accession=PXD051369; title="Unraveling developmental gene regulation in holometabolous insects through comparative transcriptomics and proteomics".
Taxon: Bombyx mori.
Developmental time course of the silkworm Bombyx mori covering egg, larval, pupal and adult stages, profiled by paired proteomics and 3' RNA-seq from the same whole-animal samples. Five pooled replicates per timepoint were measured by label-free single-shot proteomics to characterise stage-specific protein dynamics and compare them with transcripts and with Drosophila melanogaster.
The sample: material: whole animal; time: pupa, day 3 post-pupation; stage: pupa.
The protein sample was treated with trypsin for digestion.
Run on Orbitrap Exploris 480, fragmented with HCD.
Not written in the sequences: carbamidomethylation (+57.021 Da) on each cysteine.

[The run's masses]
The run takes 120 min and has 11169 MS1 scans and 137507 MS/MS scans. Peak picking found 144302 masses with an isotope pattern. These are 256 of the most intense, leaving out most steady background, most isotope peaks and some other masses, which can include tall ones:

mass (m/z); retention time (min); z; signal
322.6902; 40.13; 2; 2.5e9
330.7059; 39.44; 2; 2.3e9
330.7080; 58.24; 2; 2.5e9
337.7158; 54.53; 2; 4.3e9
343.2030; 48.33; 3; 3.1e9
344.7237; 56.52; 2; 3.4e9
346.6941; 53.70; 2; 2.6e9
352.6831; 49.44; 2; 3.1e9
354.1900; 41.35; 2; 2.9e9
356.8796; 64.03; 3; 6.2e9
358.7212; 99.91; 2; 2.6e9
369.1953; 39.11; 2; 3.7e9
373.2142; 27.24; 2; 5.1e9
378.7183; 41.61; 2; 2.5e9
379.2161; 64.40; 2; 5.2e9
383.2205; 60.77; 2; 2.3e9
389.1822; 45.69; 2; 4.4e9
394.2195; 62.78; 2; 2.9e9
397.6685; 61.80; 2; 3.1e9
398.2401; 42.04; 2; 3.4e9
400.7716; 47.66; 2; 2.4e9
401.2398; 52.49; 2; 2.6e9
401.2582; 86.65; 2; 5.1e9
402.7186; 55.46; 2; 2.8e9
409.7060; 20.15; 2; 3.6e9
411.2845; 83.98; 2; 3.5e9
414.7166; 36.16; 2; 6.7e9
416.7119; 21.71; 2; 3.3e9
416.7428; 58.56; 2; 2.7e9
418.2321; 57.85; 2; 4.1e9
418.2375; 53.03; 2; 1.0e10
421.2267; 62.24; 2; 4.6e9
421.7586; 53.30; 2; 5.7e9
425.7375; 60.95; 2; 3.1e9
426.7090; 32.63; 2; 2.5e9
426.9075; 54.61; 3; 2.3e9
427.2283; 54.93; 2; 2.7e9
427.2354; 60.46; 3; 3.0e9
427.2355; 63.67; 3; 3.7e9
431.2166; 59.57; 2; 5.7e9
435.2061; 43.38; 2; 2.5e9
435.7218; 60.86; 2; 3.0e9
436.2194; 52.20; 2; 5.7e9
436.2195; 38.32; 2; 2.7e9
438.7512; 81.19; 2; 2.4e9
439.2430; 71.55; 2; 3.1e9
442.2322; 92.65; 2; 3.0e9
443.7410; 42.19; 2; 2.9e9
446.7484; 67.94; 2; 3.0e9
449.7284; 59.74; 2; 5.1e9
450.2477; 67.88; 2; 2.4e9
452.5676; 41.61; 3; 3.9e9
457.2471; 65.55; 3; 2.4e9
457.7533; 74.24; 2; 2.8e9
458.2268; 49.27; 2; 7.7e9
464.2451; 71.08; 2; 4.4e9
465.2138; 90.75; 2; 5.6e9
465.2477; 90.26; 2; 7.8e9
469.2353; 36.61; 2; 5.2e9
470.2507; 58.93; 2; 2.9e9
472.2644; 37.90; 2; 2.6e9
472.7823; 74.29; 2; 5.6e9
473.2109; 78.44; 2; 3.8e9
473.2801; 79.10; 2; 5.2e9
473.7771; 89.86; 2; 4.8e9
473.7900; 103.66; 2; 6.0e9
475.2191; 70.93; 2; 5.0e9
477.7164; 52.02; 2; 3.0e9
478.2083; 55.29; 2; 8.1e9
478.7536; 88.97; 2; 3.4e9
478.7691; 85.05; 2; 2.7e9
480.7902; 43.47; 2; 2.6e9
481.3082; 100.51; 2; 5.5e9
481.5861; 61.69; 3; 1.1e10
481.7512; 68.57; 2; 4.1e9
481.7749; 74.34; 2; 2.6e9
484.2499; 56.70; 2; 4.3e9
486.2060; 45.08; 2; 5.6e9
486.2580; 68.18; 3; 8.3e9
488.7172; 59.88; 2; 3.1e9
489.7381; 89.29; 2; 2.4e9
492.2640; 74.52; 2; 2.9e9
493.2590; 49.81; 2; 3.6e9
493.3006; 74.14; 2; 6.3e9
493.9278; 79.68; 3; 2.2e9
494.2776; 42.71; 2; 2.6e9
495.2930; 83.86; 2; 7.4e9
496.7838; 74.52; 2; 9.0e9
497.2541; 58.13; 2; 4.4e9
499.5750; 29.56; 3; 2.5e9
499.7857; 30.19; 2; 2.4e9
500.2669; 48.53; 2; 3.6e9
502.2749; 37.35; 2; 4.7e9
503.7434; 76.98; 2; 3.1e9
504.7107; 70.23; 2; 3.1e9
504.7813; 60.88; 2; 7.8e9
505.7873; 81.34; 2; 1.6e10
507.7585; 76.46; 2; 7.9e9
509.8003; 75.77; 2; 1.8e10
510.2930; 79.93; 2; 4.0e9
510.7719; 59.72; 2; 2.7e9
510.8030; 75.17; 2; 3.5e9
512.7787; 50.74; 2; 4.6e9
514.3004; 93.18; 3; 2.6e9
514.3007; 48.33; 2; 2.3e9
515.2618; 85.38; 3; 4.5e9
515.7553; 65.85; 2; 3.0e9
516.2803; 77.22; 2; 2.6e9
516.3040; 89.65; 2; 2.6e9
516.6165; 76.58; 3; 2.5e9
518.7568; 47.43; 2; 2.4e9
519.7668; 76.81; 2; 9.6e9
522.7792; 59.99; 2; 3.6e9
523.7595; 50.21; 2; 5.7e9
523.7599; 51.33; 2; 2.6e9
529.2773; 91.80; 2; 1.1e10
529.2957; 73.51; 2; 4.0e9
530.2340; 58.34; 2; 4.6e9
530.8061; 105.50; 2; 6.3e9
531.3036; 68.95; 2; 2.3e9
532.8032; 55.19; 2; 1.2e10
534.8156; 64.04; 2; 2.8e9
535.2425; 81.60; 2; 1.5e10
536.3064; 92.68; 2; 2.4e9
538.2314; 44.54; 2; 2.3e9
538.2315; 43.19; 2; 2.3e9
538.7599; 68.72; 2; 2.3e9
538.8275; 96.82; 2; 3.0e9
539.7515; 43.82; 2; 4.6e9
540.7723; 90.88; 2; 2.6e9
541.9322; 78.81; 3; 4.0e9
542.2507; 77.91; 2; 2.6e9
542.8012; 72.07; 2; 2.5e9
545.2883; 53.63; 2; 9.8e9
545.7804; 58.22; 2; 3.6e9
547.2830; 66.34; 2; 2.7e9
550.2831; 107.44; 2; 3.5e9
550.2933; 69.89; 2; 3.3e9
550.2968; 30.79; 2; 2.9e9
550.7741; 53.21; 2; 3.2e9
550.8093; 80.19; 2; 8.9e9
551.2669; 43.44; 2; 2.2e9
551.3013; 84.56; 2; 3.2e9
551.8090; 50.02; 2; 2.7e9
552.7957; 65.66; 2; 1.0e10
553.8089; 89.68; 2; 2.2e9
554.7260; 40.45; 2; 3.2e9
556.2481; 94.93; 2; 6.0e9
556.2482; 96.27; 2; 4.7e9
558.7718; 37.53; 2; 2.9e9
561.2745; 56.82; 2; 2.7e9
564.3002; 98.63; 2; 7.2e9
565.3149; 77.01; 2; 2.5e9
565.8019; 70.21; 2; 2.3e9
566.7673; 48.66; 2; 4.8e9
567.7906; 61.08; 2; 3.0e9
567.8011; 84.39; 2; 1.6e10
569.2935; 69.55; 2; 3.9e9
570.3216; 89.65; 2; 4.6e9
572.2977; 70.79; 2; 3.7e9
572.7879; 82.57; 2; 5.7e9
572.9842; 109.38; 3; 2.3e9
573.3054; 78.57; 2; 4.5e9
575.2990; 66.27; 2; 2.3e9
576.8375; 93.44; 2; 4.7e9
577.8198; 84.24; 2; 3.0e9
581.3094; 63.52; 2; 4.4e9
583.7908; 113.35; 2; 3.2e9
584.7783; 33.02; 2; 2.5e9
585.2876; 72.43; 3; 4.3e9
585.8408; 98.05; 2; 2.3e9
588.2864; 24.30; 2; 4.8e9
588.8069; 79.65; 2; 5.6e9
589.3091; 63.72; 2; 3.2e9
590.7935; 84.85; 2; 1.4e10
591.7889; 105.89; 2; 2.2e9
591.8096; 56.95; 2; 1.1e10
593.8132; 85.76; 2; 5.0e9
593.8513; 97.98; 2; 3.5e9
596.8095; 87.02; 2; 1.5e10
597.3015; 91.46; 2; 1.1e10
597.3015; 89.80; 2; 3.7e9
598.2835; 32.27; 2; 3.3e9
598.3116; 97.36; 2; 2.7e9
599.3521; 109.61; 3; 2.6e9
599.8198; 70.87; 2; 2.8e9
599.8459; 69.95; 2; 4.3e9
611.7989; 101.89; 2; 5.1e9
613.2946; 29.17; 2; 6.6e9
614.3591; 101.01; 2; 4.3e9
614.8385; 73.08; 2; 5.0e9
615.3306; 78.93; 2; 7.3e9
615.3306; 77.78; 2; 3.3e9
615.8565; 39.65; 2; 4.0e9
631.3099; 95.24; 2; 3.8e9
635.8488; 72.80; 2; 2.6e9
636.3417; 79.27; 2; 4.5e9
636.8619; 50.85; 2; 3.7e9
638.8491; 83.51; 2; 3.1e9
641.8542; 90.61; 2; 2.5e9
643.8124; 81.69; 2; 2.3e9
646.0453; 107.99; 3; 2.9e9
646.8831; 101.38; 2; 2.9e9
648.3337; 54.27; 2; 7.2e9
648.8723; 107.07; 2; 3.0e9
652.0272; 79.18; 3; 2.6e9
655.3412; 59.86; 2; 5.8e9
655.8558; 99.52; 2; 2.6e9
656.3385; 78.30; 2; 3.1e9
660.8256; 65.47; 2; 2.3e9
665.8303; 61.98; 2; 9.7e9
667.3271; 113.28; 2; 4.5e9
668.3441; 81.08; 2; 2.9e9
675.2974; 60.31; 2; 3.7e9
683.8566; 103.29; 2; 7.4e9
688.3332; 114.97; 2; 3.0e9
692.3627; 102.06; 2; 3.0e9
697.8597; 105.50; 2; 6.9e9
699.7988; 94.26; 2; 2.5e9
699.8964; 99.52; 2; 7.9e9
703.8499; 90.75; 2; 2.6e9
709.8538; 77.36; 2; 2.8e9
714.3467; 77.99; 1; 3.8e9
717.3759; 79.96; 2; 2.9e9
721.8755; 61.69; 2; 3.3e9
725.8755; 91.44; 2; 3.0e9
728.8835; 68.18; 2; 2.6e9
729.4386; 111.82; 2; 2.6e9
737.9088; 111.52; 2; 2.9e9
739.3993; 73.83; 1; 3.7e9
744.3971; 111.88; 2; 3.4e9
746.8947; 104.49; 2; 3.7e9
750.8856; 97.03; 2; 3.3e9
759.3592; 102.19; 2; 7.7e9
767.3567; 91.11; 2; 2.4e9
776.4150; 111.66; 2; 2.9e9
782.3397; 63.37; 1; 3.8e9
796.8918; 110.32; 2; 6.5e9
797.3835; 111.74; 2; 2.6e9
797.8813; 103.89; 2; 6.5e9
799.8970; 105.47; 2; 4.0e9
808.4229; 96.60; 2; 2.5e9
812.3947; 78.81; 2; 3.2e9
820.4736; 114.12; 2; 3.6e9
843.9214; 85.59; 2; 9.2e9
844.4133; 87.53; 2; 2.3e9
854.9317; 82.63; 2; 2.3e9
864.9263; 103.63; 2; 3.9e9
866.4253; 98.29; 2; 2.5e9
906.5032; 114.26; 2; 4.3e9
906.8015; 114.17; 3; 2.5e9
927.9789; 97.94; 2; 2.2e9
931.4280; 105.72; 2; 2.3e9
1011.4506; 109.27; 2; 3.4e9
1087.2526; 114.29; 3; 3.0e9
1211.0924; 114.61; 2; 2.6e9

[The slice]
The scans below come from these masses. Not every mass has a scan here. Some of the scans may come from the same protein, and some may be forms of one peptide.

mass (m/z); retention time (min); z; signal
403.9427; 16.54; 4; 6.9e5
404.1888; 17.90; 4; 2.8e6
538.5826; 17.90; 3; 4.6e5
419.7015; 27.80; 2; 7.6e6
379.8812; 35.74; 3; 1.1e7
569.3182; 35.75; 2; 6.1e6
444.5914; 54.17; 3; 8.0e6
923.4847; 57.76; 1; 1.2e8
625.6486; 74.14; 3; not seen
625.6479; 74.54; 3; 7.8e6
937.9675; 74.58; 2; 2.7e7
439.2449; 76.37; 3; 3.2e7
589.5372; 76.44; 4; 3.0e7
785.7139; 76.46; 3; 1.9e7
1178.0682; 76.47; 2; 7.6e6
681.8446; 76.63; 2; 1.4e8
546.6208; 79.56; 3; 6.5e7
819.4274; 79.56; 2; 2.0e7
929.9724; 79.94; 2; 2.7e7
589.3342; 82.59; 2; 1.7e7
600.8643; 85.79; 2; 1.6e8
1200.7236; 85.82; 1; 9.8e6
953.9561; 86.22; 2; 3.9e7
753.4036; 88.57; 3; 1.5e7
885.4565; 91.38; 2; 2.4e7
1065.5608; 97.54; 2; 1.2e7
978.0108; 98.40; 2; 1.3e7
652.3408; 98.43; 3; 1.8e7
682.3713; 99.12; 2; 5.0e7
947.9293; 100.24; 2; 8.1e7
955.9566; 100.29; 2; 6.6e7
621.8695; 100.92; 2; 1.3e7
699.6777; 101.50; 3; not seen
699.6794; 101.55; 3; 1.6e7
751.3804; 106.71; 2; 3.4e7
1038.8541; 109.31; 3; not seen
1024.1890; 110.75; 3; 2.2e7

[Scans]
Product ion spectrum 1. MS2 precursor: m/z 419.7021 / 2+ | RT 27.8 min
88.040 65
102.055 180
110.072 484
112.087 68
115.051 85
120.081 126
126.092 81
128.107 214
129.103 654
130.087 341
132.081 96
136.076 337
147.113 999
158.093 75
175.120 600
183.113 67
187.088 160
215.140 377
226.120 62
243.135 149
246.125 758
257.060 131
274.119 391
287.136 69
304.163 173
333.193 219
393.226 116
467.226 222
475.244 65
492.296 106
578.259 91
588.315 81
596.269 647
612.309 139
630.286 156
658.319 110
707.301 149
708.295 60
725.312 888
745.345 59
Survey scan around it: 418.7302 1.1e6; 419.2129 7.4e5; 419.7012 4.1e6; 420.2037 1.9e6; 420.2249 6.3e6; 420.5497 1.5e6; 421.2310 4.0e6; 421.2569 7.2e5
Assignments: no assignments
Best candidate: unassigned

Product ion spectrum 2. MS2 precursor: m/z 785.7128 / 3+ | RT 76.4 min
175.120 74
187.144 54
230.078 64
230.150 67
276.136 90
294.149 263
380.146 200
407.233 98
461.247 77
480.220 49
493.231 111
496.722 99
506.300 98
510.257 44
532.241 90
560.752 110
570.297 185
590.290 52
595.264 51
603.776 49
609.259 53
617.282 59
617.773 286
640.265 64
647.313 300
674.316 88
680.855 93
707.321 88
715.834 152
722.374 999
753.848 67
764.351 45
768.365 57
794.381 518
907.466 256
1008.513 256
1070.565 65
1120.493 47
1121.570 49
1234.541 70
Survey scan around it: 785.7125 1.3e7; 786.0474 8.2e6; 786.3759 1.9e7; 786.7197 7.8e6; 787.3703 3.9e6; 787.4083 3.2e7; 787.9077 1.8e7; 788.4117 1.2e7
Assignments:
175.12: y1 +R
461.25: y5
590.29: y6 +E
647.31: y7 +G
794.38: y8 +F
907.47: y9 +I
1008.51: y10 +T
230.08: b2 +DN
480.22: b4 +IH
617.28: b5 +H
764.35: b6 +F
496.72: b9^2 +GGN
532.24: b10^2 +A
1120.49: b11 +G
560.75: b11^2
1234.54: b12 +N
617.77: b12^2
674.32: b13^2 +L
609.26: b12-NH3^2
715.83: b14-H2O^2
Best candidate: DNIHHFGGNAGNLTIFGESAGAR
Reliability: very high

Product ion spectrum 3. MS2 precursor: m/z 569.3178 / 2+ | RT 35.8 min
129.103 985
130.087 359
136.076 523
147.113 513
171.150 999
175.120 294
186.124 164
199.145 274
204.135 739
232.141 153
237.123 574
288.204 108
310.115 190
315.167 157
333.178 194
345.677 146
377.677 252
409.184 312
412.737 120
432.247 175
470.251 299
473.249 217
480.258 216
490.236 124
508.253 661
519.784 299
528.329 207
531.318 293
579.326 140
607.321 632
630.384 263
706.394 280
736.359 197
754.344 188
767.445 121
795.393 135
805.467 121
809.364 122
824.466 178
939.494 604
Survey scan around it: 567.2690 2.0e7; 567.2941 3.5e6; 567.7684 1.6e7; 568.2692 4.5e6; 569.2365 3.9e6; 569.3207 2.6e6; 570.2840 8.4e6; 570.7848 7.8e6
Assignments:
147.11: y1 +K
204.14: y2 +G
333.18: y3 +E
432.25: y4 +V
531.32: y5 +V
630.38: y6 +V
767.45: y7 +H
824.47: y8 +G
412.74: y8^2
939.49: y9 +D
470.25: y9^2
519.78: y10^2 +V
199.15: b2 +VV
508.25: b5 +DGH
607.32: b6 +V
706.39: b7 +V
805.47: b8 +V
129.10: y1-H2O
130.09: y1-NH3
186.12: y2-H2O
315.17: y3-H2O
171.15: a2
480.26: a5
579.33: a6
310.12: internal DGH
409.18: internal VDGH
Best candidate: VVDGHVVVEGK
Reliability: very high

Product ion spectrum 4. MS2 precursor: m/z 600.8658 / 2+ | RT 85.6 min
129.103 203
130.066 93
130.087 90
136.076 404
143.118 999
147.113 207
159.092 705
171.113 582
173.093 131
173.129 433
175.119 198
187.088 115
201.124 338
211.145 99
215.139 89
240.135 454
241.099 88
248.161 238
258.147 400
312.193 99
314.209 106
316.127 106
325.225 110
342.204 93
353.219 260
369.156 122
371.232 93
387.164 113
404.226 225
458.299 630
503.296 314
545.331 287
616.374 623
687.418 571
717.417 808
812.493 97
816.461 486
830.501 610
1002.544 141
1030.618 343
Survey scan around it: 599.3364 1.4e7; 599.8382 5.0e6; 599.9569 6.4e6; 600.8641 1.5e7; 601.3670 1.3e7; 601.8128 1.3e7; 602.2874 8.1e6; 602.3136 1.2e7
Assignments:
147.11: y1 +K
248.16: y2 +T
458.30: y4 +PL
545.33: y5 +S
616.37: y6 +A
717.42: y7 +T
830.50: y8 +L
1030.62: y10 +SL
171.11: b2 +AV
258.15: b3 +S
371.23: b4 +L
129.10: y1-H2O
130.09: y1-NH3
812.49: y8-H2O
240.14: b3-H2O
353.22: b4-H2O
143.12: a2
173.09: internal TA
173.13: internal SL-CO
201.12: internal SL
211.15: internal PL
215.14: internal LT
312.19: internal PLT
314.21: internal SLL
Best candidate: AVSLLTASPLTK
Reliability: very high
Probably mixed in: EAWEALVAASR, 2+, precursor 601.81. Ions: y1 175.12, y4 404.23, y5 503.30, y7 687.42, y8 816.46, y9 1002.54

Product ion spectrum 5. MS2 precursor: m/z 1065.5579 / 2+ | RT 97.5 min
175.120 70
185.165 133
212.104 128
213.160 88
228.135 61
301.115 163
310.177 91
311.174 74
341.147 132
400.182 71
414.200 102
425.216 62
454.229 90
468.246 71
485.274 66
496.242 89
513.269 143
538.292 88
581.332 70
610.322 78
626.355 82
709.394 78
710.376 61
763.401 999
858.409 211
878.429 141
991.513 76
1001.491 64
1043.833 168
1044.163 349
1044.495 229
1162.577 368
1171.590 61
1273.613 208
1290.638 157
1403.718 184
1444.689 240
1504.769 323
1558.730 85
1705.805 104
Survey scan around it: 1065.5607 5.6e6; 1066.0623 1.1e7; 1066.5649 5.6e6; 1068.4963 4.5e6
Assignments:
310.18: y2 +YK
538.29: y4 +DL
763.40: y6 +PQ
878.43: y7 +D
991.51: y8 +L
1162.58: y10 +GN
1290.64: y11 +Q
1403.72: y12 +L
1504.77: y13 +T
213.16: b2 +IV
513.27: b5 +GEN
626.36: b6 +I
1273.61: y11-NH3
496.24: b5-NH3
709.39: b7-H2O
710.38: b7-NH3
185.17: a2
485.27: a5
228.14: internal NI
301.12: internal GEN
341.15: internal DPQ
400.18: internal VGEN
414.20: internal GENI
454.23: internal LDPQ
Best candidate: IVGENITLQGNLDPQDLYK
Reliability: very high
Probably mixed in: NPNVFNPDNFLPENTQNR, 2+, precursor 1065.50. Ions: y1 175.12, b2 212.10, b4 425.22, y7 858.41, y12 1444.69, y13 1558.73, y14 1705.81

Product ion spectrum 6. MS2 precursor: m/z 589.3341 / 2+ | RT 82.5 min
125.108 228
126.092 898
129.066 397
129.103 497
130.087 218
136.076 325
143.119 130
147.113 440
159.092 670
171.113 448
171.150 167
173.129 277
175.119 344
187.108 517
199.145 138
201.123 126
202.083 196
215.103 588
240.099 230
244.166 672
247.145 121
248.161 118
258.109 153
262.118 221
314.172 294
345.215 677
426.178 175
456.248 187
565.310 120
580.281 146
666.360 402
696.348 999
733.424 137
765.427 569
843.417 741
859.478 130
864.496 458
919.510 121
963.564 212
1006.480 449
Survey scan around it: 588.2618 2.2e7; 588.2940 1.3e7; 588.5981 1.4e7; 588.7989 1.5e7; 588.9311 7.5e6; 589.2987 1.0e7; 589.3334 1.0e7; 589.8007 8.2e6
Assignments:
175.12: y1 +R
565.31: y4 +INY
666.36: y5 +T
765.43: y6 +V
864.50: y7 +V
963.56: y8 +V
215.10: b2 +DV
314.17: b3 +V
187.11: a2
136.08: immonium Y
Best candidate: DVVVVTINYR
Reliability: low
Other candidates: DVVVVTLNYR (low)
The I/L forms fit the peaks equally well.

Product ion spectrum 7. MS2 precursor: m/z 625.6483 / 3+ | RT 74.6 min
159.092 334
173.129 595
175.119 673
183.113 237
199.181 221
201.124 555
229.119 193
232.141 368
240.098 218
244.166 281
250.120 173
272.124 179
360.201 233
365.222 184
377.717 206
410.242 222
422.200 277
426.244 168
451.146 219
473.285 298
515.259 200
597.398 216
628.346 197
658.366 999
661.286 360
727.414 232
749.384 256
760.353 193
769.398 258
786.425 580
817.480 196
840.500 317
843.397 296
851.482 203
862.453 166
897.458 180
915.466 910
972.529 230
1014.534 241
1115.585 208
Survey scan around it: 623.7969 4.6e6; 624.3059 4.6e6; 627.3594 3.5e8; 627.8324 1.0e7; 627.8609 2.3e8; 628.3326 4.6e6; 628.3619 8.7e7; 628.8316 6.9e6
Assignments:
175.12: y1 +R
232.14: y2 +G
360.20: y3 +Q
473.29: y4 +L
658.37: y6 +GQ
786.43: y7 +Q
915.47: y8 +E
1014.53: y9 +V
1115.59: y10 +T
451.15: b4
661.29: b6 +PL
760.35: b7 +V
769.40: y7-NH3
897.46: y8-H2O
843.40: b8-H2O
173.13: internal VT-CO
183.11: internal VT-H2O
201.12: internal VT
229.12: internal VE
Best candidate: M(ox)SESPLVTVEQGQLQGR
Reliability: very high

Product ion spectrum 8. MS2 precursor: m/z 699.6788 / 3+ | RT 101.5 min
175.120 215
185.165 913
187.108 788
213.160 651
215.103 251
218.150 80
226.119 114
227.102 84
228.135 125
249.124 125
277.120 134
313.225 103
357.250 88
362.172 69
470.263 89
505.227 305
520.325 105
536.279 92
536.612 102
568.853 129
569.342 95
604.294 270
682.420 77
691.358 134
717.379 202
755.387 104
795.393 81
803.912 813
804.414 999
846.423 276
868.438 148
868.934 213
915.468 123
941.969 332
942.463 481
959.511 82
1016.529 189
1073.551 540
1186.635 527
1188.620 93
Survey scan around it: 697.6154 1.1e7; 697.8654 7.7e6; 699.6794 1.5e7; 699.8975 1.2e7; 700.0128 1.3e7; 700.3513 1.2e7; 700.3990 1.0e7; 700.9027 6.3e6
Assignments:
175.12: y1 +R
915.47: y7
691.36: y10^2 +FYR
755.39: y11^2 +Q
803.91: y12^2 +P
868.44: y13^2 +E
941.97: y14^2 +F
215.10: b2 +DV
362.17: b3 +F
795.39: y12-NH3^2
187.11: a2
804.41: y12^2 13C
868.93: y13^2 13C
942.46: y14^2 13C
Best candidate: DVFEPQFYRPWENTLR
Reliability: very high
Probably mixed in: LVLGGLEIVGDDAK, 2+, precursor 699.89. Ions: b2 213.16, y2 218.15, y5 505.23, y6 604.29, b7 682.42, y7 717.38, y8 846.42, y9 959.51, y10 1016.53, y11 1073.55, y12 1186.64

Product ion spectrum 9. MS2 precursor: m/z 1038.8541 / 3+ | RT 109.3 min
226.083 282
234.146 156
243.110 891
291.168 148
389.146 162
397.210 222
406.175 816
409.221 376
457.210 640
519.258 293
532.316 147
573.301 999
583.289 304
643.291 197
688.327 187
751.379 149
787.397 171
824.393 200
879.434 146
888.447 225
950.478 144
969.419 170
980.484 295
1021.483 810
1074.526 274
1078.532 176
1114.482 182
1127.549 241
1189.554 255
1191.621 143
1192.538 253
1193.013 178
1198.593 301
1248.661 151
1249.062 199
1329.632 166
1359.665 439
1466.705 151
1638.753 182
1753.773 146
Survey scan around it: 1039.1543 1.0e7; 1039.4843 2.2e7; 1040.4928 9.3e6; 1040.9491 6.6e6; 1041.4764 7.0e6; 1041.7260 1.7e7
Assignments:
573.30: y5
688.33: y6 +D
787.40: y7 +V
888.45: y8 +T
1074.53: y9 +W
1189.55: y10 +D
1359.67: y12 +GL
751.38: b8
879.43: b9 +Q
950.48: b10 +A
1078.53: b11 +Q
1191.62: b12 +L
Best candidate: GAGHSLDIQAQLGYETIGLDWTVDPTEAR at M+1
Reliability: high

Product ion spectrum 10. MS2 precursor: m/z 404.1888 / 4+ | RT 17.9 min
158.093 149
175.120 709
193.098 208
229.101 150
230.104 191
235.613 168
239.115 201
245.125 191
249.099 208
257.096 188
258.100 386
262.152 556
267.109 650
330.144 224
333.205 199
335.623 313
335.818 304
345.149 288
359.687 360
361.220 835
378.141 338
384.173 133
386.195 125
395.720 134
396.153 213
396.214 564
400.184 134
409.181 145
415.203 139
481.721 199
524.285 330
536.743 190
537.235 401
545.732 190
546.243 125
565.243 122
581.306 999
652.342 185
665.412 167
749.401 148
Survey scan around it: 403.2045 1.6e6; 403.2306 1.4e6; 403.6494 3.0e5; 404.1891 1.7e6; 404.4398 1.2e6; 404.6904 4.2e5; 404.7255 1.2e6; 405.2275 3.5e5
Assignments:
175.12: y1 +R
262.15: y2 +S
361.22: y3 +V
524.29: y4 +Y
581.31: y5 +G
359.69: y6^2 +H
481.72: y8^2 +DQ(deam)
267.11: b2 +HE
396.15: b3 +E
384.17: b6^2 +KQD
345.15: b8^3 +Q(deam)H
545.73: b9^2 +G
158.09: y1-NH3
245.13: y2-NH3
415.20: y7-H2O^2
536.74: y9-H2O^2
537.24: y9-NH3^2
249.10: b2-H2O
378.14: b3-H2O
239.12: a2
Best candidate: HEEKQDQ(deam)HGYVSR
Reliability: high

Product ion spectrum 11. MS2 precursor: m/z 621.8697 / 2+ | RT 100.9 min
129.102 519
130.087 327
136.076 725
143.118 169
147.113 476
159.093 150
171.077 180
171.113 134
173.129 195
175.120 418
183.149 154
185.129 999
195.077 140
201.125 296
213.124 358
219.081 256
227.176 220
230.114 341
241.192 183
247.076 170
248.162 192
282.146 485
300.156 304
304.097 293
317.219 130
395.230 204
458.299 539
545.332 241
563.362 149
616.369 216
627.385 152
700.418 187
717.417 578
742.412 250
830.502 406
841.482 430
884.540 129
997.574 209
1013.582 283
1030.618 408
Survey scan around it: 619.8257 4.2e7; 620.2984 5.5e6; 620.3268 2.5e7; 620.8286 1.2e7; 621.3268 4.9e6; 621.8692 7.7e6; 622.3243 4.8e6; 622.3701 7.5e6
Relative to scan 4, the neutral mass is about 42.01 Da heavier. The peaks in common include scan 4's y1, y2, y4, y5, y6, y7, y8 and y10. Moved by the same mass: scan 4's b2 to 213.12, b3 to 300.16.
Assignments:
147.11: y1 +K
248.16: y2 +T
458.30: y4 +PL
545.33: y5 +S
616.37: y6 +A
717.42: y7 +T
830.50: y8 +L
1030.62: y10 +SL
213.12: b2 +(ac)-AV
300.16: b3 +S
129.10: y1-H2O
130.09: y1-NH3
282.15: b3-H2O
395.23: b4-H2O
185.13: a2
173.13: internal SL-CO
201.13: internal SL
227.18: internal LL
Best candidate: (ac)-AVSLLTASPLTK
Reliability: moderate

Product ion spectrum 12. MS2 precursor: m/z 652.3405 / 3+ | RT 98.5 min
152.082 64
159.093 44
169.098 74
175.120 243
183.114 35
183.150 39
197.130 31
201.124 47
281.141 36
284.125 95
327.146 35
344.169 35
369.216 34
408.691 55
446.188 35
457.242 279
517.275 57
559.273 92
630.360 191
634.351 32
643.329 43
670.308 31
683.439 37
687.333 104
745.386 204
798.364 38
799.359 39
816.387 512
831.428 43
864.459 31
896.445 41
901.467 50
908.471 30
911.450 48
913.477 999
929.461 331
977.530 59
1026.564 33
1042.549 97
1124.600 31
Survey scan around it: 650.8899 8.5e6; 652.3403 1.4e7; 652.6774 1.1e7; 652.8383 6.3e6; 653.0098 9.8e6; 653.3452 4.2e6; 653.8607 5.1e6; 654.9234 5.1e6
Assignments:
175.12: y1 +R
517.28: y4 +NID
630.36: y5 +L
745.39: y6 +D
913.48: y8 +PA
457.24: y8^2
1026.56: y9 +I
446.19: b4
559.27: b5 +L
687.33: b6 +Q
344.17: b6^2
408.69: b7^2 +E
929.46: b8 +L
1042.55: b9 +I
896.45: y8-NH3
670.31: b6-NH3
798.36: b7-H2O
799.36: b7-NH3
911.45: b8-H2O
901.47: a8
169.10: internal PA
284.13: internal PAD
Best candidate: KSDDLQELIPADLNIDR
Reliability: very high

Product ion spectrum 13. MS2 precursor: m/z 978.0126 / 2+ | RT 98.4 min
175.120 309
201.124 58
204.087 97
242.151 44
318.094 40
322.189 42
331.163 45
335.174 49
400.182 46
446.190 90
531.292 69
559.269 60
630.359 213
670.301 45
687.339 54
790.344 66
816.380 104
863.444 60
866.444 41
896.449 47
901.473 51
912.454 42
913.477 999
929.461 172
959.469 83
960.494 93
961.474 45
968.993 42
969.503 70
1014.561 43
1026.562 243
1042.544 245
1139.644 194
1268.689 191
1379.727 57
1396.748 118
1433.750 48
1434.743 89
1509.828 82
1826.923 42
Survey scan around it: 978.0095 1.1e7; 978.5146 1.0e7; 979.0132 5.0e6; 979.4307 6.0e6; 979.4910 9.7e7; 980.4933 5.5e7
Same neutral mass as scan 12, in a different charge state and at about the same time. Recurring here: that scan's b5, b6, b8, b9, y1, y5, y8 and y9.
Assignments:
175.12: y1 +R
630.36: y5
913.48: y8 +PAD
1026.56: y9 +I
1139.64: y10 +L
1268.69: y11 +E
1396.75: y12 +Q
1509.83: y13 +L
1826.92: y16 +SDD
331.16: b3 +KSD
446.19: b4 +D
559.27: b5 +L
687.34: b6 +Q
816.38: b7 +E
929.46: b8 +L
1042.54: b9 +I
896.45: y8-NH3
1379.73: y12-NH3
670.30: b6-NH3
969.50: parent-NH3^2
242.15: internal LQ
318.09: internal SDD
Best candidate: KSDDLQELIPADLNIDR
Reliability: very high

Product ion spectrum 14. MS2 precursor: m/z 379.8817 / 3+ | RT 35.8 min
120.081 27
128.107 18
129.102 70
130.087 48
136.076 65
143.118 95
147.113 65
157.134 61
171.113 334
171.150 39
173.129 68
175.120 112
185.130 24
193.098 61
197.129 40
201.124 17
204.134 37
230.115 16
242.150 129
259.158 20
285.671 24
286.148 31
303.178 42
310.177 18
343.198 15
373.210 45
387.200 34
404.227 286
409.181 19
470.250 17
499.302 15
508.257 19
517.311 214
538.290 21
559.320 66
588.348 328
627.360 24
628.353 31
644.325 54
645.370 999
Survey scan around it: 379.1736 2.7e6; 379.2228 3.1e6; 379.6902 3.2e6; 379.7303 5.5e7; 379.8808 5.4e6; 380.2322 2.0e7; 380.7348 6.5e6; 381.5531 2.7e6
Same neutral mass as scan 3, at another charge and at about the same time. The peaks in common include scan 3's b5, y1, y2 and y9^2.
Assignments:
147.11: y1 +K
204.13: y2 +G
470.25: y9^2
508.26: b5
129.10: y1-H2O
130.09: y1-NH3
404.23: y8-NH3^2
171.15: a2
Best candidate: VVDGHVVVEGK
Reliability: high

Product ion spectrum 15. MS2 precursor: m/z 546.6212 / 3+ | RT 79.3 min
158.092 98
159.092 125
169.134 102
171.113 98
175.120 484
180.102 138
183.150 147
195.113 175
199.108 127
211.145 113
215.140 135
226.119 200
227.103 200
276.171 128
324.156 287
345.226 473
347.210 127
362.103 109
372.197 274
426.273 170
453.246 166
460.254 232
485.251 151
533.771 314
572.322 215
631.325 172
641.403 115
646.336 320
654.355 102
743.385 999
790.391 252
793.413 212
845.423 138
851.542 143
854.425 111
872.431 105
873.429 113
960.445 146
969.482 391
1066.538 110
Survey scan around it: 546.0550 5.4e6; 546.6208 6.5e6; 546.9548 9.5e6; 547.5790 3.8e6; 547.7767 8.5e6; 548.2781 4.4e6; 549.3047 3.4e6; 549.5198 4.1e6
Assignments:
175.12: y1 +R
345.23: y3 +GI
460.25: y4 +D
646.34: y5 +W
743.39: y6 +P
372.20: y6^2
872.43: y7 +E
969.48: y8 +P
485.25: y8^2
1066.54: y9 +P
533.77: y9^2
276.17: b2 +FK
347.21: b3 +A
572.32: b5 +PQ
158.09: y1-NH3
854.43: y7-H2O
171.11: internal GI
195.11: internal PP
199.11: internal PE-CO
226.12: internal PQ
227.10: internal PE
324.16: internal PPE
159.09: immonium W
873.43: y7 13C
Best candidate: FKAPQPPEPWDGIR
Reliability: very high

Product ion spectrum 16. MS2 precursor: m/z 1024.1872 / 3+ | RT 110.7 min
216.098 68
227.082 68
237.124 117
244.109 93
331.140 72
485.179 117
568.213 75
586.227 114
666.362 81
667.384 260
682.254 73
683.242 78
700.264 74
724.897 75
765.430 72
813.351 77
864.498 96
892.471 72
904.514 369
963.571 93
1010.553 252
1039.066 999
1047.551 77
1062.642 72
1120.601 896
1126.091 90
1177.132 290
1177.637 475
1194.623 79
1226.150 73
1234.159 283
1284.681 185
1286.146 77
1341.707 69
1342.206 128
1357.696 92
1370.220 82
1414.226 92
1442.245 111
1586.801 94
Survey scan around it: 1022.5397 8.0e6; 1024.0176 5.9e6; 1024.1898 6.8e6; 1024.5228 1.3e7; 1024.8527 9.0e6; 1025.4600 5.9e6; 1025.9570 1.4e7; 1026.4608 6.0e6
Assignments:
666.36: y5
765.43: y6 +V
864.50: y7 +V
963.57: y8 +V
1062.64: y9 +V
667.38: y11^2 +RD
724.90: y12^2 +D
904.51: y15^2 +FLV
1010.55: y17^2 +PD
1039.07: y18^2 +G
1120.60: y19^2 +Y
1177.13: y20^2 +L
1234.16: y21^2 +N
1284.68: y22^2 +T
1341.71: y23^2 +N
1370.22: y24^2 +G
1442.25: y26^2 +GS
244.11: b2 +WG
331.14: b3 +S
485.18: b5-NH3
586.23: b6-NH3
700.26: b7-NH3
813.35: b8-NH3
1357.70: b25-H2O^2
216.10: internal NT
1177.64: y20^2 13C
1342.21: y23^2 13C
Best candidate: WGSGNTNLYGPDFLVDRDVVVVTINYR at M+1
Reliability: very high

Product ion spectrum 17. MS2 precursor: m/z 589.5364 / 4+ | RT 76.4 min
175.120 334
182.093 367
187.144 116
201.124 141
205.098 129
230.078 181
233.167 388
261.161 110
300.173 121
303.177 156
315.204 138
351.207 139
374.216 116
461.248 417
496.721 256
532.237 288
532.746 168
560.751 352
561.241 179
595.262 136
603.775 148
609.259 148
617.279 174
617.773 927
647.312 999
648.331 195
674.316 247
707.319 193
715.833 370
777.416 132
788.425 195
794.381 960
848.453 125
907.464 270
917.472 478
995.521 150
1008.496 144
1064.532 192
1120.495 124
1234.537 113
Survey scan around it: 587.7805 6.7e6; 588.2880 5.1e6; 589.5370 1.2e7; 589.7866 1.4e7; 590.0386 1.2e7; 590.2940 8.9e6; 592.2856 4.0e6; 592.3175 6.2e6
The same neutral mass as scan 2, in a different charge state and at about the same time. The peaks in common include scan 2's b12, b12^2, b13^2, y1, y5, y7, y8 and y9.
Assignments:
175.12: y1 +R
303.18: y3 +GA
374.22: y4 +A
461.25: y5 +S
647.31: y7 +GE
794.38: y8 +F
907.46: y9 +I
230.08: b2 +DN
617.28: b5 +IHH
496.72: b9^2
532.24: b10^2 +A
1120.50: b11 +G
560.75: b11^2
1234.54: b12 +N
617.77: b12^2
674.32: b13^2 +L
609.26: b12-NH3^2
715.83: b14-H2O^2
205.10: internal FG
233.17: internal IF-CO
261.16: internal IF
Best candidate: DNIHHFGGNAGNLTIFGESAGAR
Reliability: very high

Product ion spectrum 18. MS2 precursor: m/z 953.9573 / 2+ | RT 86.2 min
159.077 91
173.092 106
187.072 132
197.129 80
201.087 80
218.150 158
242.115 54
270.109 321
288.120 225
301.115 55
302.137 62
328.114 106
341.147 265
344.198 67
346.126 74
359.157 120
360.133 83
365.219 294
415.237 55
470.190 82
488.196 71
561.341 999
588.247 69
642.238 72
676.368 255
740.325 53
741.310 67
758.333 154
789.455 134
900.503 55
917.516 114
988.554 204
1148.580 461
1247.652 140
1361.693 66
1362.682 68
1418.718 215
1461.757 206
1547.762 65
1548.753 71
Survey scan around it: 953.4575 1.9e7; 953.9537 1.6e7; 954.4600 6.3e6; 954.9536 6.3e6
Assignments:
218.15: y2 +AK
365.22: y3 +F
561.34: y5 +PV
676.37: y6 +D
789.46: y7 +I
917.52: y8 +Q
988.55: y9 +A
1148.58: y10 +C
1247.65: y11 +V
1361.69: y12 +N
1418.72: y13 +G
1547.76: y14 +E
187.07: b2 +DA
288.12: b3 +T
359.16: b4 +A
488.20: b5 +E
758.33: b8 +GNV
270.11: b3-H2O
341.15: b4-H2O
470.19: b5-H2O
642.24: b7-NH3
740.33: b8-H2O
741.31: b8-NH3
159.08: a2
173.09: internal AT
197.13: internal PV
201.09: internal AE
301.12: internal EGN
302.14: internal TAE
344.20: internal PVF
360.13: internal CAQ
415.24: internal PVFA
1548.75: y14 13C
Best candidate: DATAEGNVCAQIDPVFAK at M+1
Reliability: very high

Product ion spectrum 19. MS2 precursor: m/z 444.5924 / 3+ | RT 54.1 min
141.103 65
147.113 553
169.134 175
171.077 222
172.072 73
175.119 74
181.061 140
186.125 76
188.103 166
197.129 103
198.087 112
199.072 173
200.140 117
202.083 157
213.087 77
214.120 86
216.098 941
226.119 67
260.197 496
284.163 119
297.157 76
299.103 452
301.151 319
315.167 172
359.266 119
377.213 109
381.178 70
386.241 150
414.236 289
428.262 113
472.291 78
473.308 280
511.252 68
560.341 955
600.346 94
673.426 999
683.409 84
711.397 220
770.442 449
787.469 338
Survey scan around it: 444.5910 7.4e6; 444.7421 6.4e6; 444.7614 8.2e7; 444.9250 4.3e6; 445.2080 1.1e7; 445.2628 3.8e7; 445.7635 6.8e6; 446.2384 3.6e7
Assignments:
175.12: y1 +R
428.26: y4 +PGV
711.40: y6 +PW
297.16: b3 +APQ
141.10: a2
Best candidate: APQPVKPWPGVR
Reliability: low

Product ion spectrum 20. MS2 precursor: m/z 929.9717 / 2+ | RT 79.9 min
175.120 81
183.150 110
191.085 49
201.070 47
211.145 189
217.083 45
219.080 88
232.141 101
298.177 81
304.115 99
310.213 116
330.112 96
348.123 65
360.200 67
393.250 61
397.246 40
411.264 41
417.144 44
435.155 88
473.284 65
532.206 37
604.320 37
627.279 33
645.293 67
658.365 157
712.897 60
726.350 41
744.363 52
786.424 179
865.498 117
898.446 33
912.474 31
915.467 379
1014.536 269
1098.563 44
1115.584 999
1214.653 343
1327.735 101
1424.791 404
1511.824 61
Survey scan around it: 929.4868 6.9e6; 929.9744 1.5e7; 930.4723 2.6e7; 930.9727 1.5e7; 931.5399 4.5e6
Relative to scan 7, the neutral mass is about 15.99 Da lighter. The peaks in common include scan 7's y2, y3, y4, y6, y7, y8, y9 and y10. Shifted by that mass: scan 7's b4 to 435.16, b6 to 645.29, b7 to 744.36.
Assignments:
175.12: y1 +R
232.14: y2 +G
360.20: y3 +Q
473.28: y4 +L
658.37: y6 +GQ
786.42: y7 +Q
915.47: y8 +E
1014.54: y9 +V
1115.58: y10 +T
1214.65: y11 +V
1327.74: y12 +L
1424.79: y13 +P
712.90: y13^2
1511.82: y14 +S
219.08: b2 +MS
348.12: b3 +E
435.16: b4 +S
532.21: b5 +P
645.29: b6 +L
744.36: b7 +V
898.45: y8-NH3
1098.56: y10-NH3
201.07: b2-H2O
330.11: b3-H2O
417.14: b4-H2O
627.28: b6-H2O
726.35: b7-H2O
191.09: a2
183.15: internal PL-CO
211.15: internal PL
217.08: internal SE
298.18: internal SPL
304.12: internal SES
310.21: internal PLV
397.25: internal SPLV
411.26: internal PLVT
Best candidate: MSESPLVTVEQGQLQGR
Reliability: very high

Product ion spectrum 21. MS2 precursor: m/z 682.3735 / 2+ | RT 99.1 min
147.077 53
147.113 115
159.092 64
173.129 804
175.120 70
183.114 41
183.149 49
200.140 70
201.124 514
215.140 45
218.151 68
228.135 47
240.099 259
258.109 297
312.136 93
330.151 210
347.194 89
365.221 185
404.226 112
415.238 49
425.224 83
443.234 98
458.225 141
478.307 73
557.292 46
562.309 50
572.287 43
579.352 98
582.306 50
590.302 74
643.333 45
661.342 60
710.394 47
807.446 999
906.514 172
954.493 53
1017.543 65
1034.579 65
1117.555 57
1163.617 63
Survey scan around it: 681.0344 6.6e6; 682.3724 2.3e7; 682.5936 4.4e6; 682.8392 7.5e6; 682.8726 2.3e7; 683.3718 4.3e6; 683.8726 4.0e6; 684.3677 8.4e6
Assignments:
147.11: y1 +K
218.15: y2 +A
365.22: y3 +F
478.31: y4 +I
579.35: y5 +T
710.39: y6 +M
807.45: y7 +P
404.23: y7^2
906.51: y8 +V
1034.58: y9 +Q
1163.62: y10 +E
582.31: y10^2
201.12: b2 +SL
458.23: b4 +EQ
557.29: b5 +V
200.14: y2-H2O
1017.54: y9-NH3
183.11: b2-H2O
173.13: a2
215.14: internal TI
228.14: internal QV
240.10: internal EQ-H2O
258.11: internal EQ
312.14: internal PMT-H2O
330.15: internal PMT
443.23: internal PMTI
590.30: internal PMTIF
661.34: internal PMTIFA
Best candidate: SLEQVPMTIFAK
Reliability: high

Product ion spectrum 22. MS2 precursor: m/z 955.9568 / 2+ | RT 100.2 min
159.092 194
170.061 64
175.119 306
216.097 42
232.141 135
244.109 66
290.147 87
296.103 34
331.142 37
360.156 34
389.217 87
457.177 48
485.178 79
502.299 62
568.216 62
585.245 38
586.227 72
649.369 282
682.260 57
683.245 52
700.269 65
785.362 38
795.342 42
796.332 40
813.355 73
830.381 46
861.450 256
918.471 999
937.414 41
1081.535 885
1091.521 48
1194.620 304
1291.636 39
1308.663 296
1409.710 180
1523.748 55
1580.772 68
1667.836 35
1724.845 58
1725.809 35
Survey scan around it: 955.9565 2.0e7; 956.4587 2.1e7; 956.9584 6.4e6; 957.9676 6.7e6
Assignments:
175.12: y1 +R
290.15: y2 +D
389.22: y3 +V
502.30: y4 +L
649.37: y5 +F
861.45: y7 +PD
918.47: y8 +G
1081.54: y9 +Y
1194.62: y10 +L
1308.66: y11 +N
1409.71: y12 +T
1523.75: y13 +N
1580.77: y14 +G
244.11: b2 +WG
331.14: b3 +S
830.38: b8
1291.64: y11-NH3
485.18: b5-NH3
585.25: b6-H2O
586.23: b6-NH3
700.27: b7-NH3
813.36: b8-NH3
216.10: internal NT
360.16: internal PDF
159.09: immonium W
Best candidate: WGSGNTNLYGPDFLVDR
Reliability: very high

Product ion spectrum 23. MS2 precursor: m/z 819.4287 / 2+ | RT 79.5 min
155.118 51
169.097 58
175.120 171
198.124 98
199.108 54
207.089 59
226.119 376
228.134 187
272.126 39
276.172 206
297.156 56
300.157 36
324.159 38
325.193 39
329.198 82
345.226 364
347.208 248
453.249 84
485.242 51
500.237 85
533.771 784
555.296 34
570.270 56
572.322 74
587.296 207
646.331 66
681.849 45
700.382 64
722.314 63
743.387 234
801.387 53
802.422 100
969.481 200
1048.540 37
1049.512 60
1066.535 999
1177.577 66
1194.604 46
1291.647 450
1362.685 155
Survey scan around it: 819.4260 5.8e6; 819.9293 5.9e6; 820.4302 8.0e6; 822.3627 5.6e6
The same neutral mass as scan 15, in a different charge state and at about the same time. Recurring here: scan 15's y1, y3, y5, y6, y8, y8^2, y9 and y9^2.
Assignments:
175.12: y1 +R
345.23: y3 +GI
646.33: y5 +WD
743.39: y6 +P
969.48: y8 +PE
485.24: y8^2
1066.54: y9 +P
533.77: y9^2
1194.60: y10 +Q
1291.65: y11 +P
1362.69: y12 +A
681.85: y12^2
276.17: b2 +FK
347.21: b3 +A
572.32: b5 +PQ
1049.51: y9-NH3
1177.58: y10-NH3
329.20: b3-H2O
555.30: b5-NH3
169.10: internal AP
198.12: internal PQ-CO
226.12: internal PQ
297.16: internal APQ
324.16: internal PPE
722.31: internal PPEPWD
Best candidate: FKAPQPPEPWDGIR
Reliability: very high

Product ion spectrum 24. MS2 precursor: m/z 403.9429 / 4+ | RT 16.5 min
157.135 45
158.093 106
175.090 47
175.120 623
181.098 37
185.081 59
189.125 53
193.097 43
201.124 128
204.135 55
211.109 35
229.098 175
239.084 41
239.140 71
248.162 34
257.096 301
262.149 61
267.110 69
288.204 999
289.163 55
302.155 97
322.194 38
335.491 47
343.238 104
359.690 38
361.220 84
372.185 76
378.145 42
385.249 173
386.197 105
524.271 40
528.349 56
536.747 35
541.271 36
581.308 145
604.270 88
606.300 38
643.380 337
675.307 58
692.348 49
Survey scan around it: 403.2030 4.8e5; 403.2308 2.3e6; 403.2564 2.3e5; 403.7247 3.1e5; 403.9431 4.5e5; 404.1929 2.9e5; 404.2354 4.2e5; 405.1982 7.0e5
Compared with scan 10, this peptide measures about 0.98 Da lighter. Shared peaks include scan 10's b2, y1, y2, y3, y5 and y6^2.
Assignments:
175.12: y1 +R
262.15: y2 +S
361.22: y3 +V
581.31: y5 +GY
359.69: y6^2 +H
267.11: b2 +HE
158.09: y1-NH3
536.75: y9-NH3^2
378.15: b3-H2O
Best candidate: HEEKQDQHGYVSR
Reliability: very high

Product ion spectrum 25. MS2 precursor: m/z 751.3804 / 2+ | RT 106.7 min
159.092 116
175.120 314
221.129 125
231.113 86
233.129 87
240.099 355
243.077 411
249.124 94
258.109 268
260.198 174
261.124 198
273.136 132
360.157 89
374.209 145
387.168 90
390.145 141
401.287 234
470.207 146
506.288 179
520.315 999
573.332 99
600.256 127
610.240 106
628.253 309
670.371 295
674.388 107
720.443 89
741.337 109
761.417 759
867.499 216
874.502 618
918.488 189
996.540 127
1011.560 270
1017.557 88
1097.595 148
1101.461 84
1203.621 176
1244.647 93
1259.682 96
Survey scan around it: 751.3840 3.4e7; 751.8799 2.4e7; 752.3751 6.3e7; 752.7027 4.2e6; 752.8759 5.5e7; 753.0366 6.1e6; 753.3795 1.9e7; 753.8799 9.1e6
Assignments:
260.20: y2 +LK
520.32: y4 +PY
867.50: y7 +FSI
996.54: y8 +E
1097.60: y9 +T
1244.65: y10 +F
258.11: b2 +EQ
240.10: b2-H2O
387.17: b3-H2O
374.21: internal IPY
Best candidate: EQFTEFSIPYLK
Reliability: very high
Probably mixed in: NWGEVTFPPPFGR, 2+, precursor 752.37. Ions: y1 175.12, y6 670.37, y8 918.49, y9 1017.56, y11 1203.62

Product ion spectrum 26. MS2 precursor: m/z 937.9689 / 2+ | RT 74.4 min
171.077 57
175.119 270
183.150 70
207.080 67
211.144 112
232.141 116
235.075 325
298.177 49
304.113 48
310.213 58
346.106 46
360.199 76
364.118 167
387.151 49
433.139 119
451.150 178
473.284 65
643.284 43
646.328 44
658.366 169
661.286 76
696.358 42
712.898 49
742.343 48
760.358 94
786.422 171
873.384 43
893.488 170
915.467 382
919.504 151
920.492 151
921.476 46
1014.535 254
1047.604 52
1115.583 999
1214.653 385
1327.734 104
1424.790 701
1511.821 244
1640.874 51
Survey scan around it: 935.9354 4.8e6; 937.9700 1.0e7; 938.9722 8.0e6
The same neutral mass as scan 7, in a different charge state and at about the same time. The peaks in common include scan 7's y2, y3, y4, y6, y7, y8, y9 and y10.
Assignments:
175.12: y1 +R
232.14: y2 +G
360.20: y3 +Q
473.28: y4 +L
658.37: y6 +GQ
786.42: y7 +Q
915.47: y8 +E
1014.54: y9 +V
1115.58: y10 +T
1214.65: y11 +V
1327.73: y12 +L
1424.79: y13 +P
712.90: y13^2
1511.82: y14 +S
1640.87: y15 +E
235.08: b2 +M(ox)S
364.12: b3 +E
451.15: b4 +S
661.29: b6 +PL
760.36: b7 +V
171.08: b2-CH4SO
346.11: b3-H2O
387.15: b4-CH4SO
433.14: b4-H2O
643.28: b6-H2O
696.36: b7-CH4SO
742.34: b7-H2O
207.08: a2
183.15: internal PL-CO
211.14: internal PL
298.18: internal SPL
304.11: internal SES
310.21: internal PLV
Best candidate: M(ox)SESPLVTVEQGQLQGR
Reliability: very high

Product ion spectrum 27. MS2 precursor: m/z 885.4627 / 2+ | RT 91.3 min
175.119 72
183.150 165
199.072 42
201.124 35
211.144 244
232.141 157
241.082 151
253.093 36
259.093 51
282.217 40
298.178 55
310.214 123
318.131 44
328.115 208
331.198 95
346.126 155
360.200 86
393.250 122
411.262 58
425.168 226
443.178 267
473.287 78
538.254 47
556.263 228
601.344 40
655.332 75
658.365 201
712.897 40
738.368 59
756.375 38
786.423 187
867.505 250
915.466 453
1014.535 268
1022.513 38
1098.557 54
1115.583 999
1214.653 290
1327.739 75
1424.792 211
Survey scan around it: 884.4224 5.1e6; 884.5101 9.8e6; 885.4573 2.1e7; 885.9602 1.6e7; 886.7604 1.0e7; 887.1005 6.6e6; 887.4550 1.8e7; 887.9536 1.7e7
Against scan 20, the neutral mass is about 89.02 Da lighter. Recurring here: scan 20's y7, y8, y9, y10, y11, y12, y13 and y13^2. Moved by the same mass: scan 20's b5 to 443.18 (b4 here), b6 to 556.26 (b5 here), b7 to 655.33 (b6 here).
Assignments:
175.12: y1 +R
232.14: y2 +G
360.20: y3 +Q
473.29: y4 +L
601.34: y5 +Q
658.37: y6 +G
786.42: y7 +Q
915.47: y8 +E
1014.54: y9 +V
1115.58: y10 +T
1214.65: y11 +V
1327.74: y12 +L
1424.79: y13 +P
712.90: y13^2
259.09: b2 +(ac)-SE
346.13: b3 +S
443.18: b4 +P
556.26: b5 +L
655.33: b6 +V
756.38: b7 +T
1098.56: y10-NH3
241.08: b2-H2O
328.12: b3-H2O
425.17: b4-H2O
538.25: b5-H2O
738.37: b7-H2O
318.13: a3
183.15: internal PL-CO
201.12: internal VT
211.14: internal PL
298.18: internal SPL
310.21: internal PLV
411.26: internal PLVT
Best candidate: (ac)-SESPLVTVEQGQLQGR
Reliability: high

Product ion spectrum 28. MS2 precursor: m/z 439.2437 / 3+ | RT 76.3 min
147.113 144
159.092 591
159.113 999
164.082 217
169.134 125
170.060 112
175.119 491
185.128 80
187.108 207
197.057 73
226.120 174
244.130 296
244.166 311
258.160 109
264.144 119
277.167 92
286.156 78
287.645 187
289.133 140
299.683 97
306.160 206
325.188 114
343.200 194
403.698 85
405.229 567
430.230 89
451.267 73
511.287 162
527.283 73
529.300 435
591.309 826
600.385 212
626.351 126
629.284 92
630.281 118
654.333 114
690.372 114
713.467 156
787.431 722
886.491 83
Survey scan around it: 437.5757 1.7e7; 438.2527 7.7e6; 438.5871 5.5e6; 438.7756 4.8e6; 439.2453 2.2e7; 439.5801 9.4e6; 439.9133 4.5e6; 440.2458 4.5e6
Assignments:
175.12: y1 +R
306.16: y2 +M
405.23: y3 +V
591.31: y4 +W
690.37: y5 +V
787.43: y6 +P
886.49: y7 +V
187.11: b2 +SV
430.23: b4 +DK
529.30: b5 +V
626.35: b6 +P
289.13: y2-NH3
287.65: y4-NH3^2
511.29: b5-H2O
159.11: a2
244.13: internal DK
258.16: internal VW-CO
286.16: internal VW
343.20: internal VDK
159.09: immonium W
Best candidate: SVDKVPVWVMR
Reliability: very high

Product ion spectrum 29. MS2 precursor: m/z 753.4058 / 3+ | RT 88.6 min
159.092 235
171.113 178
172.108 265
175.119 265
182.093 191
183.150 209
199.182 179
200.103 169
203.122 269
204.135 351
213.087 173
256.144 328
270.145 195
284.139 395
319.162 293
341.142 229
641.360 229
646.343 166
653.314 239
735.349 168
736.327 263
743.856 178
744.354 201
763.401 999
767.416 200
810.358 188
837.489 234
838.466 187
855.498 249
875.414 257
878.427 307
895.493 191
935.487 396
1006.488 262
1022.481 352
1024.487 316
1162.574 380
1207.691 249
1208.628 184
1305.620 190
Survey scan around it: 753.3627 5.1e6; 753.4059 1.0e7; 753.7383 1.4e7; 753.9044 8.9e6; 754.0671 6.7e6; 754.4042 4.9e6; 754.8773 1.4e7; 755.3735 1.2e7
Compared with scan 5, this peptide measures about 128.09 Da heavier. Recurring here: that scan's y6, y7 and y10. Shifted by that mass: scan 5's b5 to 641.36 (b6 here).
Assignments:
763.40: y6
878.43: y7 +D
1162.57: y10 +GNL
641.36: b6
855.50: b8 +IT
837.49: b8-H2O
838.47: b8-NH3
Best candidate: KIVGENITLQGNLDPQDLYK
Reliability: high

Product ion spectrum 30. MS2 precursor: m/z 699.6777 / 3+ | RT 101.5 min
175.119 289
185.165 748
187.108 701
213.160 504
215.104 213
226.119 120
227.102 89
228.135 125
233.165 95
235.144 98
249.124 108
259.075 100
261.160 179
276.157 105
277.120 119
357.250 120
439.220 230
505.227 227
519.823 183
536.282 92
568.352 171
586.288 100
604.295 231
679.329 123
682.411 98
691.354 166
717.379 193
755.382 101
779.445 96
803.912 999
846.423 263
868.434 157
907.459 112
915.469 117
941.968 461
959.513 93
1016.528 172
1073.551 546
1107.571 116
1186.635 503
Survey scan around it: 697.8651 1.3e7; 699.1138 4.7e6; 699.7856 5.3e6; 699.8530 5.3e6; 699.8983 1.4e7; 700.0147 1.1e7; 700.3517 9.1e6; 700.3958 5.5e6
The same precursor as scan 8 and at about the same time. Recurring here: scan 8's b2, y1, y7, y10^2, y11^2, y12^2, y13^2 and y14^2.
Assignments:
175.12: y1 +R
915.47: y7
691.35: y10^2 +FYR
755.38: y11^2 +Q
803.91: y12^2 +P
868.43: y13^2 +E
941.97: y14^2 +F
215.10: b2 +DV
187.11: a2
Best candidate: DVFEPQFYRPWENTLR
Reliability: very high
Probably mixed in: LVLGGLEIVGDDAK, 2+, precursor 699.89. Ions: b2 213.16, y5 505.23, y6 604.30, b7 682.41, y7 717.38, y8 846.42, y9 959.51, y10 1016.53, y11 1073.55, y12 1186.64

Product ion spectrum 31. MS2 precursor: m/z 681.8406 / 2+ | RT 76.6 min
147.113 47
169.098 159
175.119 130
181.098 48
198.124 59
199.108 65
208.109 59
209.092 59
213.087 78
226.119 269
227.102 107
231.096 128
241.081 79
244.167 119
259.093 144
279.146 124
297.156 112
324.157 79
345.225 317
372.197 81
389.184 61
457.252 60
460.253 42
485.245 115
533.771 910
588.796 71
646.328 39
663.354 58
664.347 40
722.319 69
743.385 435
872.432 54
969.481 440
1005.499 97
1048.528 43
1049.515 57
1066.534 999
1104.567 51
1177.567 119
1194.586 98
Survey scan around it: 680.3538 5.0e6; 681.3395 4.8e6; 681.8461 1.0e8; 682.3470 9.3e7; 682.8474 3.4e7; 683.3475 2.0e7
Compared with scan 15, this peptide measures about 275.18 Da lighter. The peaks in common include that scan's y5, y6, y6^2, y7, y8, y8^2, y9 and y9^2.
Assignments:
175.12: y1 +R
345.23: y3 +GI
460.25: y4 +D
646.33: y5 +W
743.39: y6 +P
372.20: y6^2
872.43: y7 +E
969.48: y8 +P
485.25: y8^2
1066.53: y9 +P
533.77: y9^2
1194.59: y10 +Q
169.10: b2 +AP
297.16: b3 +Q
1048.53: y9-H2O
1049.52: y9-NH3
1177.57: y10-NH3
588.80: y10-H2O^2
279.15: b3-H2O
198.12: internal PQ-CO
199.11: internal PE-CO
209.09: internal PE-H2O
226.12: internal PQ
227.10: internal PE
324.16: internal PPE
722.32: internal PPEPWD
Best candidate: APQPPEPWDGIR
Reliability: high

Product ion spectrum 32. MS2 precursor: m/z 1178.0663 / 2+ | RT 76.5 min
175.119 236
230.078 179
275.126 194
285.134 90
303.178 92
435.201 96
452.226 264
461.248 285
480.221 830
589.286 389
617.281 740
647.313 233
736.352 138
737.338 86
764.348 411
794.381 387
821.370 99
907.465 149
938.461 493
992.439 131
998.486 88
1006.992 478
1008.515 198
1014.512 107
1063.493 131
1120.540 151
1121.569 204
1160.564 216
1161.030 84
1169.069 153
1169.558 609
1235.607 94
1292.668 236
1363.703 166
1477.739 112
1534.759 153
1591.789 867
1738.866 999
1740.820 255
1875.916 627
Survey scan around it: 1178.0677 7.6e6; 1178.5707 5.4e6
The same neutral mass as scan 2, in a different charge state and at about the same time. Shared peaks include scan 2's b5, b6, y1, y5, y7, y8, y9 and y10.
Assignments:
175.12: y1 +R
303.18: y3 +GA
461.25: y5 +SA
647.31: y7 +GE
794.38: y8 +F
907.47: y9 +I
1008.52: y10 +T
1292.67: y13 +GNL
1363.70: y14 +A
1477.74: y15 +N
1534.76: y16 +G
1591.79: y17 +G
1738.87: y18 +F
1875.92: y19 +H
938.46: y19^2
1006.99: y20^2 +H
230.08: b2 +DN
480.22: b4 +IH
617.28: b5 +H
764.35: b6 +F
821.37: b7 +G
992.44: b9 +GN
998.49: y20-NH3^2
452.23: a4
589.29: a5
736.35: a6
1169.07: parent-H2O^2
1169.56: parent-NH3^2
275.13: internal HH
285.13: internal HF
Best candidate: DNIHHFGGNAGNLTIFGESAGAR
Reliability: very high

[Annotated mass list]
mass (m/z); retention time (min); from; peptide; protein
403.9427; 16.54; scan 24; HEEKQDQHGYVSR; SHSP domain-containing protein (A0A8R1WFA8)
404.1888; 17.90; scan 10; HEEKQDQ(deam)HGYVSR; SHSP domain-containing protein (A0A8R1WFA8)
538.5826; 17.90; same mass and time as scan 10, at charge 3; HEEKQDQ(deam)HGYVSR; SHSP domain-containing protein (A0A8R1WFA8)
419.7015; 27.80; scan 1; unknown; -
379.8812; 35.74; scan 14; VVDGHVVVEGK; SHSP domain-containing protein (A0A8R1WFA8)
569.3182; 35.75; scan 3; VVDGHVVVEGK; SHSP domain-containing protein (A0A8R1WFA8)
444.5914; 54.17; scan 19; APQPVKPWPGVR (uncertain); a variant or close relative of Carboxylesterase type B domain-containing protein (A0A8R2M7F2), if the peptide is right
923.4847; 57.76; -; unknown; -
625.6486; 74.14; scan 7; M(ox)SESPLVTVEQGQLQGR; Carboxylesterase type B domain-containing protein (A0A8R2M7F2)
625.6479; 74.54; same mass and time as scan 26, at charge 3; M(ox)SESPLVTVEQGQLQGR; Carboxylesterase type B domain-containing protein (A0A8R2M7F2)
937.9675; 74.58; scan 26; M(ox)SESPLVTVEQGQLQGR; Carboxylesterase type B domain-containing protein (A0A8R2M7F2)
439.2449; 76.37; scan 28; SVDKVPVWVMR; Uroporphyrinogen decarboxylase (A0A8R2ALX9)
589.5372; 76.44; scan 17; DNIHHFGGNAGNLTIFGESAGAR; Carboxylesterase type B domain-containing protein (A0A8R2M7F2)
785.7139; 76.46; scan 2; DNIHHFGGNAGNLTIFGESAGAR; Carboxylesterase type B domain-containing protein (A0A8R2M7F2)
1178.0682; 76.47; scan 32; DNIHHFGGNAGNLTIFGESAGAR; Carboxylesterase type B domain-containing protein (A0A8R2M7F2)
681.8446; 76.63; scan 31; APQPPEPWDGIR; Carboxylesterase type B domain-containing protein (A0A8R2M7F2)
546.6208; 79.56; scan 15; FKAPQPPEPWDGIR; Carboxylesterase type B domain-containing protein (A0A8R2M7F2)
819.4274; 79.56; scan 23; FKAPQPPEPWDGIR; Carboxylesterase type B domain-containing protein (A0A8R2M7F2)
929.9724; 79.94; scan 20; MSESPLVTVEQGQLQGR; Carboxylesterase type B domain-containing protein (A0A8R2M7F2)
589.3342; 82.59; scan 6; DVVVVTINYR (I or L uncertain); Carboxylesterase type B domain-containing protein (A0A8R2M7F2)
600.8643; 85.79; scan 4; AVSLLTASPLTK; Carboxylesterase type B domain-containing protein (A0A8R2M7F2)
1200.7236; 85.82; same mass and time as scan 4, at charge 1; AVSLLTASPLTK; Carboxylesterase type B domain-containing protein (A0A8R2M7F2)
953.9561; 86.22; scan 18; DATAEGNVCAQIDPVFAK at M+1; Carboxylesterase type B domain-containing protein (A0A8R2M7F2)
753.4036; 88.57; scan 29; KIVGENITLQGNLDPQDLYK; Uroporphyrinogen decarboxylase (A0A8R2ALX9)
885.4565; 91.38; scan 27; (ac)-SESPLVTVEQGQLQGR; Carboxylesterase type B domain-containing protein (A0A8R2M7F2)
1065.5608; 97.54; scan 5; IVGENITLQGNLDPQDLYK; Uroporphyrinogen decarboxylase (A0A8R2ALX9)
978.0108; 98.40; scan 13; KSDDLQELIPADLNIDR; a variant or close relative of Carboxylesterase type B domain-containing protein (A0A8R2M7F2)
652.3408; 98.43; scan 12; KSDDLQELIPADLNIDR; a variant or close relative of Carboxylesterase type B domain-containing protein (A0A8R2M7F2)
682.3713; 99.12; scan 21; SLEQVPMTIFAK; Uroporphyrinogen decarboxylase (A0A8R2ALX9)
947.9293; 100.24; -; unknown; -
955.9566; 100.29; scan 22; WGSGNTNLYGPDFLVDR; Carboxylesterase type B domain-containing protein (A0A8R2M7F2)
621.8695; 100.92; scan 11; (ac)-AVSLLTASPLTK (uncertain); Carboxylesterase type B domain-containing protein (A0A8R2M7F2), if the peptide is right
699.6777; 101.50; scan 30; DVFEPQFYRPWENTLR; SHSP domain-containing protein (A0A8R1WFA8)
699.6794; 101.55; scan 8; DVFEPQFYRPWENTLR; SHSP domain-containing protein (A0A8R1WFA8)
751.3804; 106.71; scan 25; EQFTEFSIPYLK; Uroporphyrinogen decarboxylase (A0A8R2ALX9)
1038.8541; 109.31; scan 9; GAGHSLDIQAQLGYETIGLDWTVDPTEAR at M+1; Uroporphyrinogen decarboxylase (A0A8R2ALX9)
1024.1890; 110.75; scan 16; WGSGNTNLYGPDFLVDRDVVVVTINYR at M+1; Carboxylesterase type B domain-containing protein (A0A8R2M7F2)

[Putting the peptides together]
- Scans 2, 4, 6, 7, 12, 13, 15, 16, 17, 18, 20, 22, 23, 26, 27, 31 and 32: 11 peptides of Carboxylesterase type B domain-containing protein (733006, A0A8R2M7F2) or of its close relatives. Scans 11 and 19 may belong here too.
- Scans 3, 8, 10, 14, 24 and 30: 3 peptides of SHSP domain-containing protein (101736652, A0A8R1WFA8). These scans cover residues 52-67 and 120-143 of its 210 residues.
- Scans 5, 9, 21, 25, 28 and 29: 6 peptides of Uroporphyrinogen decarboxylase (A0A8R2ALX9). These scans cover residues 24-34, 224-235 and 249-309 of its 358 residues.